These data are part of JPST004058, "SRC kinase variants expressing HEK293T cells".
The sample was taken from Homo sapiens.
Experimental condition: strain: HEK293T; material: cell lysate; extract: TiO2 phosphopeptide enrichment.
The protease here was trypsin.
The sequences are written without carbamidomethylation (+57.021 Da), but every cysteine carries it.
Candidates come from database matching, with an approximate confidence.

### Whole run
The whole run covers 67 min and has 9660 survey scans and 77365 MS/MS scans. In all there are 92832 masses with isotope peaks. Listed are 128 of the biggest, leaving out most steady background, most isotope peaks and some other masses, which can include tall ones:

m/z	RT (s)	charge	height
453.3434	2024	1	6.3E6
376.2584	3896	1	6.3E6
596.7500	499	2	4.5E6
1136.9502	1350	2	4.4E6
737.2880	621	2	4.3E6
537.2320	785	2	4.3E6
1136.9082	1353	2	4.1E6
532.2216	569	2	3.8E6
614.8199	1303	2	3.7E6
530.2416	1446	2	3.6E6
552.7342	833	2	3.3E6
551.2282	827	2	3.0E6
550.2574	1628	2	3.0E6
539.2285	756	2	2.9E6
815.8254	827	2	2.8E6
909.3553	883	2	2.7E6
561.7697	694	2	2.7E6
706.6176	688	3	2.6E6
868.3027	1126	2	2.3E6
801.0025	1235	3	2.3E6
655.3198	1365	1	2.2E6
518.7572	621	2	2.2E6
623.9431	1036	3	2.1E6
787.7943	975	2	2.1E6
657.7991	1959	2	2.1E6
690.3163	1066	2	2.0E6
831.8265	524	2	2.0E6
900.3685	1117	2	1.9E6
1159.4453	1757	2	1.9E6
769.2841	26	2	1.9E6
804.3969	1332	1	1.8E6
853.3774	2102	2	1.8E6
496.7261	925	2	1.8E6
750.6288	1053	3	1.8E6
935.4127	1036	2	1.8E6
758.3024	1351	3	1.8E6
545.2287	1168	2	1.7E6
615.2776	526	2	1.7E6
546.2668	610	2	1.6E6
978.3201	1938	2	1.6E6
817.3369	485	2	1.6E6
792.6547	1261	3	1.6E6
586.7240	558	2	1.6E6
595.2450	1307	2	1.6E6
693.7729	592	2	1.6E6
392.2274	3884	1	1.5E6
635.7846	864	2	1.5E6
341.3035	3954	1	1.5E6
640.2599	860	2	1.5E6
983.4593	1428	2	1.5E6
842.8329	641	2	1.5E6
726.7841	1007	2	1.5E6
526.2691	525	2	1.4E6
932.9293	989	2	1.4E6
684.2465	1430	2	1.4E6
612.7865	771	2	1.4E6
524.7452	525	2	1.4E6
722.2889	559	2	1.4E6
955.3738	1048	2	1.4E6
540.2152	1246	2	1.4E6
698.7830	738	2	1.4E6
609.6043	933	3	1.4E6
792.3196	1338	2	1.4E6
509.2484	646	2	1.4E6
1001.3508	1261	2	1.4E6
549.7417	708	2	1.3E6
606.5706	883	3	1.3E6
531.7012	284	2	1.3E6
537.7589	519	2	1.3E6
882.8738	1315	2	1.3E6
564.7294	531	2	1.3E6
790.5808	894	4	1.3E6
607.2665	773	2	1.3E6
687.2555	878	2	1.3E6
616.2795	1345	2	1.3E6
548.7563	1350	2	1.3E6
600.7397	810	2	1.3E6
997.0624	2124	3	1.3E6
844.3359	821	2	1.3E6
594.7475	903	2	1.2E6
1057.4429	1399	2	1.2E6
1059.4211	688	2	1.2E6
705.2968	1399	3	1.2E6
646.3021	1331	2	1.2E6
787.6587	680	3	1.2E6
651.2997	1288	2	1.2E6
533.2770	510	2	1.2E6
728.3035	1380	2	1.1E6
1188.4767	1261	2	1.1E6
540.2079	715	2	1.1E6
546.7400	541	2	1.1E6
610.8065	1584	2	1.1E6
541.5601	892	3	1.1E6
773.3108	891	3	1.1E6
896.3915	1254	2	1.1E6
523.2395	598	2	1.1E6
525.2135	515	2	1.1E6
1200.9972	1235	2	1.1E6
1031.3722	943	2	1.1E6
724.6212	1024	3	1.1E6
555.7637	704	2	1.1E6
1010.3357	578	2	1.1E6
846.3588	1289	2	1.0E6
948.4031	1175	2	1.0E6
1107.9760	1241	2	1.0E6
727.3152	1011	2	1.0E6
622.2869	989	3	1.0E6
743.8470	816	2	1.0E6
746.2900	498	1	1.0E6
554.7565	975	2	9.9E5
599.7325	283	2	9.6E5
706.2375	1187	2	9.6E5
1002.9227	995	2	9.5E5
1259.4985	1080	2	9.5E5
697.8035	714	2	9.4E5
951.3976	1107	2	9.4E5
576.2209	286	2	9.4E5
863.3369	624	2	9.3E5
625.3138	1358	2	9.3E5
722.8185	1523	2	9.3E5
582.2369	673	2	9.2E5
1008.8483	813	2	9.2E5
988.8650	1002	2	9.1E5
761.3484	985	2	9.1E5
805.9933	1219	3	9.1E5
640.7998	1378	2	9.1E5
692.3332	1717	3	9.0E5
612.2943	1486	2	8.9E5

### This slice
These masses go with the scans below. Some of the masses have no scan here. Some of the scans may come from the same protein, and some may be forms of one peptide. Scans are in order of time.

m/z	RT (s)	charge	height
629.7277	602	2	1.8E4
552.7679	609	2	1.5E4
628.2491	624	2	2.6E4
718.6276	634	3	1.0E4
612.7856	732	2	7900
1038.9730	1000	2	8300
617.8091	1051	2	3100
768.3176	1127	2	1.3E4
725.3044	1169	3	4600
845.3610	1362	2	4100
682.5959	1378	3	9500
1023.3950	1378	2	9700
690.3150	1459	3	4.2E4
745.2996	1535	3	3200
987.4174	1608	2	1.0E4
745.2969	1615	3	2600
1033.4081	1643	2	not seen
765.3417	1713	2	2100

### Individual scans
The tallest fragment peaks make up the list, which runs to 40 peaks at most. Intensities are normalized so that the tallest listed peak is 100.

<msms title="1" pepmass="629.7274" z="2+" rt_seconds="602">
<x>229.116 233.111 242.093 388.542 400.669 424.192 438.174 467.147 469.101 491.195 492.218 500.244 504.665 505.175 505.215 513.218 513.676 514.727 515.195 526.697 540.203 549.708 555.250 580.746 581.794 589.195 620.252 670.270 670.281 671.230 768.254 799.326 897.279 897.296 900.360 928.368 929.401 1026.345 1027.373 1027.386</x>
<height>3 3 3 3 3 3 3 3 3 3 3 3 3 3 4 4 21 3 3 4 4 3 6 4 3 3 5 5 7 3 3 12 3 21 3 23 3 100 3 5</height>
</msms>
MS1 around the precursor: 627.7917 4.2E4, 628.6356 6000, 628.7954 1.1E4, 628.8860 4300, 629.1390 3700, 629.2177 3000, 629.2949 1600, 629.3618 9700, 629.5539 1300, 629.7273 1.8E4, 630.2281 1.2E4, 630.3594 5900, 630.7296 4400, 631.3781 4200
Candidates:
* KGAGDGS(+79.97)DEEVD, medium, 70%
Annotated peaks: {"y2": 233.111, "y4": 491.195, "b8": 768.254, "b9": 897.296, "b10": 1026.345, "b10²⁺": 513.676, "b7-H3PO4": 555.250, "b8-H3PO4": 670.281, "b9-H3PO4": 799.326, "b10-H3PO4": 928.368, "b10-H2O²⁺": 504.665, "prec-H3PO4²⁺": 580.746, "int(EV)": 229.116}

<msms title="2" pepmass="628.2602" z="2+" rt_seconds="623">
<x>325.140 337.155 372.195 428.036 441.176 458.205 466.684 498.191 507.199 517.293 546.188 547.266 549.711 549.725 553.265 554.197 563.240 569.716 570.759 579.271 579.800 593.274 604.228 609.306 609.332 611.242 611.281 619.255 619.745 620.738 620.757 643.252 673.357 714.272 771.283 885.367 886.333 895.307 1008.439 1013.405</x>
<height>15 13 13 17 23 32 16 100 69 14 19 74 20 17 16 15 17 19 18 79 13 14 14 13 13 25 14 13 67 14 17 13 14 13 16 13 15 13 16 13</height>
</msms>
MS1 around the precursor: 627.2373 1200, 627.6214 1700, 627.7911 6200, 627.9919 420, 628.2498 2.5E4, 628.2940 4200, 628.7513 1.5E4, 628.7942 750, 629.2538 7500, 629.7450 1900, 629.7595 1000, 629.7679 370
Candidates:
* LEQNGS(+79.97)PM(+15.99)GAR, fairly high, 90%
Annotated peaks: {"y5": 547.266, "y6": 714.272, "y7": 771.283, "y9": 1013.405, "y9²⁺": 507.199, "y7-H3PO4²⁺": 337.155, "y9-H3PO4²⁺": 458.205, "y9-H2O²⁺": 498.191, "b6-H3PO4": 611.281, "prec-H3PO4²⁺": 579.271, "prec-H2O²⁺": 619.255, "prec-NH3²⁺": 619.745}

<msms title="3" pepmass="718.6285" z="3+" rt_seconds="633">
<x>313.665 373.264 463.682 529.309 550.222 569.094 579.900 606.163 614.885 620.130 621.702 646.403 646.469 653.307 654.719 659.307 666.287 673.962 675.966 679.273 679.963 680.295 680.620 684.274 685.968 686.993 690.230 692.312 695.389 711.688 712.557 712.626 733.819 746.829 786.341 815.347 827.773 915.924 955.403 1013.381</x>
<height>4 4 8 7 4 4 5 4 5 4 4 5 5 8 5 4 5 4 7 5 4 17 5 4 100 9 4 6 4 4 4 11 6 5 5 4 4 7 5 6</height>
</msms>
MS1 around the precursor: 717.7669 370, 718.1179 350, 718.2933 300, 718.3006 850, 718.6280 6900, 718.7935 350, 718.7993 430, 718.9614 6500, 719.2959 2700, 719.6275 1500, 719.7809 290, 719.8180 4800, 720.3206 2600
Candidates:
* KSSS(+79.97)ISEEKGDS(+79.97)DDEKPR, very low, 15%
* KS(+79.97)SSISEEKGDS(+79.97)DDEKPR, very low, 15%
* KSSSIS(+79.97)EEKGDS(+79.97)DDEKPR, very low, 10%
* KSS(+79.97)SISEEKGDS(+79.97)DDEKPR, very low, 10%
The peaks do not settle the modification site.
Annotated peaks (best match): {"y4": 529.309, "y7²⁺": 463.682, "y17²⁺": 1013.381, "y5-H2O²⁺": 313.665, "prec-H3PO4³⁺": 685.968, "prec-H2O³⁺": 712.626}

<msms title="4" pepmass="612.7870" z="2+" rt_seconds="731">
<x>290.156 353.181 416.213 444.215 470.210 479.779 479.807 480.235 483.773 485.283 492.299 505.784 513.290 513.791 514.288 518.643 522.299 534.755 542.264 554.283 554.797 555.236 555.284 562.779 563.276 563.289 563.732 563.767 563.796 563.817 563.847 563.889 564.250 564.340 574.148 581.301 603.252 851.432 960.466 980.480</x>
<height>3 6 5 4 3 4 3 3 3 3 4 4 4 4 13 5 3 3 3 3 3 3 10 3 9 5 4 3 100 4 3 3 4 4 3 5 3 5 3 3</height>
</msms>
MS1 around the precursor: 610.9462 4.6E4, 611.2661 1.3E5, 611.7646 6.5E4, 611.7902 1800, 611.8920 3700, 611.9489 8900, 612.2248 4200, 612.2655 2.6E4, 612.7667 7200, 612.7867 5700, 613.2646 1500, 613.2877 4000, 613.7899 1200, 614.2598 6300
Candidates: no peptide assigned

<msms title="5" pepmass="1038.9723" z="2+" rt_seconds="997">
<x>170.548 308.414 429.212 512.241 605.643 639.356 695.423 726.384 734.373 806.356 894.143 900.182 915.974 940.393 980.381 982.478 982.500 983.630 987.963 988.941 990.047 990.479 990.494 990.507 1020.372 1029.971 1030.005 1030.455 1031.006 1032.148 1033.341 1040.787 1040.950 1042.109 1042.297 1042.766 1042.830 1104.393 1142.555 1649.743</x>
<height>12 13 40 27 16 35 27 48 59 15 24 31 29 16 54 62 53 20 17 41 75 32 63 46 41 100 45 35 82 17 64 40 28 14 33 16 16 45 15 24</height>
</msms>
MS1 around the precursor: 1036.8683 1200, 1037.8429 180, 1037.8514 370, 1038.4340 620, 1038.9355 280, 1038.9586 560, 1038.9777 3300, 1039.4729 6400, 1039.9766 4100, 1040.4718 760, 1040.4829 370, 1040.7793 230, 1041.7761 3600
Candidates:
* NSVQT(+79.97)PVENSTNSQHQVK, fairly high, 85%
Annotated peaks: {"y5": 639.356, "y6": 726.384, "y10": 1142.555, "y13²⁺": 734.373, "b4": 429.212, "b7": 806.356, "b5-H3PO4": 512.241, "prec-H2O²⁺": 1029.971, "prec-NH3²⁺": 1030.455}

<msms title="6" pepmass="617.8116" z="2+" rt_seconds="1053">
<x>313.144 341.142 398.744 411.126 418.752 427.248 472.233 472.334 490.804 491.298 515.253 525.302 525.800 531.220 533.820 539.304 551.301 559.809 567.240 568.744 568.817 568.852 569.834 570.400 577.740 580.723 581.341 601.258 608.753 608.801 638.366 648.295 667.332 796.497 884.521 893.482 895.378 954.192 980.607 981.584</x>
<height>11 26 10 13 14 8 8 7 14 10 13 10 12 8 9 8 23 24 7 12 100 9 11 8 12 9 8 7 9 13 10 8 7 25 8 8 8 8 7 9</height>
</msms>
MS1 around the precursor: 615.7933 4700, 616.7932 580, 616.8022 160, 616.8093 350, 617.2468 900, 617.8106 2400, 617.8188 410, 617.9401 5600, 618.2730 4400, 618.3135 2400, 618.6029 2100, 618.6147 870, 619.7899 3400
Candidates:
* SSPS(+79.97)PEVVKPK, low, 60%
* SS(+79.97)PSPEVVKPK, very low, 25%
The peaks do not settle the modification site.
Annotated peaks (best match): {"y5": 570.400, "y7": 796.497, "y7²⁺": 398.744, "y10-H3PO4²⁺": 525.302, "b4-H3PO4": 341.142, "b6-H3PO4": 567.240, "b9-H3PO4": 893.482, "prec-H3PO4²⁺": 568.817, "prec-H2O²⁺": 608.801, "y10-H3PO4²⁺+i": 525.800}

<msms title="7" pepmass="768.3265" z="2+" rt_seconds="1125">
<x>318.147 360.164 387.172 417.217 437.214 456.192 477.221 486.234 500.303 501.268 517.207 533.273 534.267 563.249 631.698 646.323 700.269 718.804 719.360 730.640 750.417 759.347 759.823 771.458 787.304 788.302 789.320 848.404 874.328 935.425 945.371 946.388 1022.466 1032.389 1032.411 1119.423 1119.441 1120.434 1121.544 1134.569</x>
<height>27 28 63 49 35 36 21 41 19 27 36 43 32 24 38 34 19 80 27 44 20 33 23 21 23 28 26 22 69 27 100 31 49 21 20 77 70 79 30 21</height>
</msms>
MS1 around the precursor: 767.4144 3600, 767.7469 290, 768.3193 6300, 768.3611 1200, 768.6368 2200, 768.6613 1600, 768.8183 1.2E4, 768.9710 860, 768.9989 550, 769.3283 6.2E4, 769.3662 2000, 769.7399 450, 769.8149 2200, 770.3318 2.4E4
Candidates:
* VSMVSSASSS(+79.97)PSSSR, fairly high, 90%
Annotated peaks: {"y5": 533.273, "y6": 700.269, "y7": 787.304, "y8": 874.328, "y9": 945.371, "y10": 1032.389, "y11": 1119.423, "b3": 318.147, "b4": 417.217, "b5-H2O": 486.234, "prec-NH3²⁺": 759.823, "y11+i": 1120.434}

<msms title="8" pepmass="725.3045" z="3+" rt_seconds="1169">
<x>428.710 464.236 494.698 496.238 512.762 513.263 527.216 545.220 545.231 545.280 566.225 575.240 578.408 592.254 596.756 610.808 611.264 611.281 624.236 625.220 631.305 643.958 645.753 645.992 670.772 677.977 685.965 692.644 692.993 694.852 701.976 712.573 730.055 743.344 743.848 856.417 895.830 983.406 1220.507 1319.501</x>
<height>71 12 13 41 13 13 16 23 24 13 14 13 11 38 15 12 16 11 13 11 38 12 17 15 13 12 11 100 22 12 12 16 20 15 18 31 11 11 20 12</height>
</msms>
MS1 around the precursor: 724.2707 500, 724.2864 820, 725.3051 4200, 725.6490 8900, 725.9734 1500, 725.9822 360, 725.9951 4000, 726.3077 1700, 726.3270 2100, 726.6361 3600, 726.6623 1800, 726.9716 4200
Candidates:
* MNLTEGPLAM(+15.99)AEM(+15.99)DPT(+79.97)QGR, low, 55%
Annotated peaks: {"y10²⁺": 624.236, "b7": 743.344, "b8": 856.417, "y10-H3PO4²⁺": 575.240, "y11-H3PO4": 1220.507, "prec-H3PO4³⁺": 692.644}

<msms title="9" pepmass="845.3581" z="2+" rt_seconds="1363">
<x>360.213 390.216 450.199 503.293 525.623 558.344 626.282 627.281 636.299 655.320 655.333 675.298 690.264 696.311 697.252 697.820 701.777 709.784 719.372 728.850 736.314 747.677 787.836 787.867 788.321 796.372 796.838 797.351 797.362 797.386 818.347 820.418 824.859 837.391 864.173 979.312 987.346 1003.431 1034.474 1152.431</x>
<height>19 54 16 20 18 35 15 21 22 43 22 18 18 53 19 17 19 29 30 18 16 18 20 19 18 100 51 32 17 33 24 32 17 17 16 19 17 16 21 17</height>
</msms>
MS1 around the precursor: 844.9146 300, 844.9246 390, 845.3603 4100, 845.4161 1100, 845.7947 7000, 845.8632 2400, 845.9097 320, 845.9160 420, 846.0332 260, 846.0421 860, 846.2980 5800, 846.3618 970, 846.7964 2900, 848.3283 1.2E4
Candidates:
* TVAS(+79.97)PCSSTESLSQR, fairly high, 90%
* TVASPCSS(+79.97)TESLSQR, very low, 5%
The peaks do not settle the modification site.
Annotated peaks (best match): {"y3": 390.216, "y4": 503.293, "y6": 719.372, "y7": 820.418, "y11²⁺": 626.282, "y12²⁺": 709.784, "y13-H3PO4²⁺": 696.311, "prec-H3PO4²⁺": 796.372}

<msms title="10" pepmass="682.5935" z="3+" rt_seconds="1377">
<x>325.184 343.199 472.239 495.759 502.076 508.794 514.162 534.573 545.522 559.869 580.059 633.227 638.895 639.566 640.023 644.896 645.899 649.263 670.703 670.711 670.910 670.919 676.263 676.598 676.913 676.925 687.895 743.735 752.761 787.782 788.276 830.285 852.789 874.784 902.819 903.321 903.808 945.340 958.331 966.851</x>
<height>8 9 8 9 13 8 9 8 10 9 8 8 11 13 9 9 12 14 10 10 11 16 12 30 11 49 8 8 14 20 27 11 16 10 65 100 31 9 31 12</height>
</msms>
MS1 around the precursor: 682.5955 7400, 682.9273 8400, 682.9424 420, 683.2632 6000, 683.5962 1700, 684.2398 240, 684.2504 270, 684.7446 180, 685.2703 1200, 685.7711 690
Candidates:
* LQTEAQEDDWY(+79.97)DCHR, fairly high, 90%
Annotated peaks: {"y11²⁺": 787.782, "y13²⁺": 902.819, "y14²⁺": 966.851, "b3": 343.199, "b4": 472.239, "y10-NH3²⁺": 743.735, "y14-NH3²⁺": 958.331, "b3-H2O": 325.184, "prec-H2O³⁺": 676.598, "prec-NH3³⁺": 676.925, "y11²⁺+i": 788.276, "y13²⁺+i": 903.321}

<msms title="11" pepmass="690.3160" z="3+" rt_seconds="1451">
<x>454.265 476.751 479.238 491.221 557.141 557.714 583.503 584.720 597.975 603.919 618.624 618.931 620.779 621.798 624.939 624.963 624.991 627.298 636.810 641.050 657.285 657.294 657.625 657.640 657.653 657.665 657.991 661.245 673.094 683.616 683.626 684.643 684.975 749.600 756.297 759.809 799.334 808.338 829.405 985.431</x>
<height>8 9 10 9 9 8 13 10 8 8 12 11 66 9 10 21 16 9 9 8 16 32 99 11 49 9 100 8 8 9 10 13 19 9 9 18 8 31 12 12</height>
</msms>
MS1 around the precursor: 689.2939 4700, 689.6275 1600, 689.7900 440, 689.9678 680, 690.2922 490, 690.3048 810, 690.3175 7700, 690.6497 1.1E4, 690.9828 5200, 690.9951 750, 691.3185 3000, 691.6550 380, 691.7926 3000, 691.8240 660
Candidates:
* VPEKPPT(+79.97)PKESPHFY(+79.97)R, low, 55%
* VPEKPPT(+79.97)PKES(+79.97)PHFYR, very low, 20%
* VPEKPPTPKES(+79.97)PHFY(+79.97)R, very low, 15%
The peaks do not settle the modification site.
Annotated peaks (best match): {"y5": 799.334, "y9²⁺": 620.779, "y11²⁺": 759.809, "y12²⁺": 808.338, "y14³⁺": 624.939, "y15²⁺": 985.431, "y15³⁺": 657.294, "b4": 454.265, "b11-NH3²⁺": 627.298, "prec-H3PO4³⁺": 657.653, "prec-NH3³⁺": 684.643, "prec-H3PO4³⁺+i": 657.991, "prec-NH3³⁺+i": 684.975}

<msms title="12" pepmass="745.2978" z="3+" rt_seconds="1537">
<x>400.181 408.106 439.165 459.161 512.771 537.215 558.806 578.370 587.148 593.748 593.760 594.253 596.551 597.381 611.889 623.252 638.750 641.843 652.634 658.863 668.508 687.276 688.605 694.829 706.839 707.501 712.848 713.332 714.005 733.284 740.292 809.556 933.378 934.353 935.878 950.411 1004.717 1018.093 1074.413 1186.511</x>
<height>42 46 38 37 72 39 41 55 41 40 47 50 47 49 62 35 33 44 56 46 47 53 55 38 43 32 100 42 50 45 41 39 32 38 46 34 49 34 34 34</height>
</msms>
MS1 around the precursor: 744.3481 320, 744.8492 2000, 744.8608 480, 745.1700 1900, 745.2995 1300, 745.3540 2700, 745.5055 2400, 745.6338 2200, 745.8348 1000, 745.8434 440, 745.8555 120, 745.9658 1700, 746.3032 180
Candidates:
* HSMGPGGYGDNLGGGQM(+15.99)YS(+79.97)PR, very low, 35%
* HSMGPGGYGDNLGGGQM(+15.99)Y(+79.97)SPR, very low, 25%
The peaks do not settle the modification site.
Annotated peaks (best match): {"y3": 439.165, "y7": 934.353, "b11²⁺": 537.215, "b12": 1186.511, "b12²⁺": 593.748, "y7-NH3²⁺": 459.161, "y9-H3PO4": 950.411, "y12-NH3²⁺": 687.276, "b12²⁺+i": 594.253}

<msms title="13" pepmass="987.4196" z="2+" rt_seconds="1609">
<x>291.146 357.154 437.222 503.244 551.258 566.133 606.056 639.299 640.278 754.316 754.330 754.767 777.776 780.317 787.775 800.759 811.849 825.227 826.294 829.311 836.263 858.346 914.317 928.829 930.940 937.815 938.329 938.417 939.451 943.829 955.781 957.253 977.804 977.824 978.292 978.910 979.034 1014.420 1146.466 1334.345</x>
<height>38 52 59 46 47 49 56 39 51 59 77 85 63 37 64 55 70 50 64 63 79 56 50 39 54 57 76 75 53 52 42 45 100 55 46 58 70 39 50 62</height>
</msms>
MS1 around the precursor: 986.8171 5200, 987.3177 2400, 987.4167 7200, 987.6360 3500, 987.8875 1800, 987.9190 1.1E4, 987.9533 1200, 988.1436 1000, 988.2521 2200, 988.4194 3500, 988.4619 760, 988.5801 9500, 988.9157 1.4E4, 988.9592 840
Candidates: none found

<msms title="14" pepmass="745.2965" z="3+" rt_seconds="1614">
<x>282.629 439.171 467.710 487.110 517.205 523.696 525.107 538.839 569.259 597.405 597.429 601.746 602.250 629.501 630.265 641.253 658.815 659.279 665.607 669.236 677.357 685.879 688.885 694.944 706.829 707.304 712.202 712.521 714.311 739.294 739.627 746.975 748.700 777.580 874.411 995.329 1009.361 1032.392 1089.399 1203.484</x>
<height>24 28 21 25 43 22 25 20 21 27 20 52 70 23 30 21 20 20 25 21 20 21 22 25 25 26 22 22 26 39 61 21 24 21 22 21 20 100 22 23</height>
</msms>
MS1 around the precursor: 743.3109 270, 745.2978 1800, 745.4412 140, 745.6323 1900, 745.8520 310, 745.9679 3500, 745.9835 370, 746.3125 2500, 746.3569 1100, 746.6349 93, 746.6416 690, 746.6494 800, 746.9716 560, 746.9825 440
Candidates:
* HSM(+15.99)GPGGYGDNLGGGQMYS(+79.97)PR, low, 40%
* HSM(+15.99)GPGGYGDNLGGGQMY(+79.97)SPR, very low, 20%
The peaks do not settle the modification site.
Annotated peaks (best match): {"y3": 439.171, "y9": 1032.392, "b11": 1089.399, "b12²⁺": 601.746, "y9-H3PO4²⁺": 467.710, "prec-H2O³⁺": 739.294, "prec-NH3³⁺": 739.627, "b12²⁺+i": 602.250}

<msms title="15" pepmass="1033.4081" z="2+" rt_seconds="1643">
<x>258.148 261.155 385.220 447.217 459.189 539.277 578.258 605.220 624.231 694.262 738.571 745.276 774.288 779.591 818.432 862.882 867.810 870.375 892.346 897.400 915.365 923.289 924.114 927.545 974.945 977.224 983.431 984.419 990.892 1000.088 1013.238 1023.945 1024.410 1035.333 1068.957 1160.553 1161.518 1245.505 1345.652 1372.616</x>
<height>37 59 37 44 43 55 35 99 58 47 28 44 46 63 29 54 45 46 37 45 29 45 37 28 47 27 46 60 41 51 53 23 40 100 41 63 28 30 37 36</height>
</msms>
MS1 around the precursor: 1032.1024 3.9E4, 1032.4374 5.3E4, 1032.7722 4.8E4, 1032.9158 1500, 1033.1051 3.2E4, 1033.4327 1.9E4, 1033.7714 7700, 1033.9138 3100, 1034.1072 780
Candidates:
* S(+79.97)SSYSEANEPDLQMAN(+0.98)GGK, low, 40%
Annotated peaks: {"y3": 261.155, "y5": 447.217, "y6": 578.258, "y16²⁺": 862.882, "b9": 1035.333, "b7-H3PO4": 694.262, "prec-H3PO4²⁺": 984.419, "prec-H2O²⁺": 1024.410}

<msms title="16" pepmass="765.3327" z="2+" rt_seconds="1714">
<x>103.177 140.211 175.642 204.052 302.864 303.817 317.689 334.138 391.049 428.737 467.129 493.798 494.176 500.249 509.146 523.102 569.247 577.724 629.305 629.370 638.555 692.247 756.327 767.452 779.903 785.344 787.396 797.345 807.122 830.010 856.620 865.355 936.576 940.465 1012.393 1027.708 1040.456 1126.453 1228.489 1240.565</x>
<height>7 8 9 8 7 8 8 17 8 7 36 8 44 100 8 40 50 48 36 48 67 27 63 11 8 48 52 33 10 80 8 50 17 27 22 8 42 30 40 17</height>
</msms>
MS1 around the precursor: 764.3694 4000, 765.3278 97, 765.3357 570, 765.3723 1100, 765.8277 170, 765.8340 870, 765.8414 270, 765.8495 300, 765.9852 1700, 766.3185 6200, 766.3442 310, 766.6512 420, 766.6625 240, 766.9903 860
Candidates:
* EGFLAESS(+79.97)PQTQR, low, 45%
* EGFLAES(+79.97)SPQTQR, low, 40%
The peaks do not settle the modification site.
Annotated peaks (best match): {"y8": 1012.393, "b3": 334.138, "b10": 1126.453, "y7-H2O": 865.355, "b5-H2O": 500.249, "b6-H2O": 629.305, "prec-H2O²⁺": 756.327}

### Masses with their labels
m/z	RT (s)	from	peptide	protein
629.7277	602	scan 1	KGAGDGS(+79.97)DEEVD (uncertain)	MYH9, if the peptide is right
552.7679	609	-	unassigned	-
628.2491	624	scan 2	LEQNGS(+79.97)PM(+15.99)GAR	SATB2
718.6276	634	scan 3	KSSS(+79.97)ISEEKGDS(+79.97)DDEKPR (only a guess)	ACIN1, if the peptide is right
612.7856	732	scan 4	unassigned	-
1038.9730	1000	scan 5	NSVQT(+79.97)PVENSTNSQHQVK	DDX20
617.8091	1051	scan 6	SSPS(+79.97)PEVVKPK (site uncertain)	JMJD1C
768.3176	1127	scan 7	VSMVSSASSS(+79.97)PSSSR	SATB2
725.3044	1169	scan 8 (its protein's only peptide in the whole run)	MNLTEGPLAM(+15.99)AEM(+15.99)DPT(+79.97)QGR (uncertain)	ZNF548, if the peptide is right (rests on one peptide)
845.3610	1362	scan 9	TVAS(+79.97)PCSSTESLSQR (site uncertain)	ZBTB18
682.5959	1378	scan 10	LQTEAQEDDWY(+79.97)DCHR	DDX20
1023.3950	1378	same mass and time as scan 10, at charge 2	LQTEAQEDDWY(+79.97)DCHR	DDX20
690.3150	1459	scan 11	VPEKPPT(+79.97)PKESPHFY(+79.97)R (site uncertain)	JPH1
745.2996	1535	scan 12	HSMGPGGYGDNLGGGQM(+15.99)YS(+79.97)PR (only a guess)	PBX2, if the peptide is right
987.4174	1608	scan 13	unassigned	-
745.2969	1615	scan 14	HSM(+15.99)GPGGYGDNLGGGQMYS(+79.97)PR (only a guess)	PBX2, if the peptide is right
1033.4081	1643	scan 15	S(+79.97)SSYSEANEPDLQMAN(+0.98)GGK (only a guess)	DAB2IP, if the peptide is right
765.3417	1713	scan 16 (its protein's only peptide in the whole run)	EGFLAESS(+79.97)PQTQR (site uncertain)	ANKS3 (rests on one peptide)

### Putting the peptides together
- Scans 2 and 7: 2 peptides of DNA-binding protein SATB2 (SATB2, Q9UPW6). These scans cover residues 34-44 and 445-459 of its 733 residues.
- Scans 5 and 10: 2 peptides of Probable ATP-dependent RNA helicase DDX20 (DDX20, Q9UHI6). These scans cover residues 548-565 and 746-760 of its 824 residues.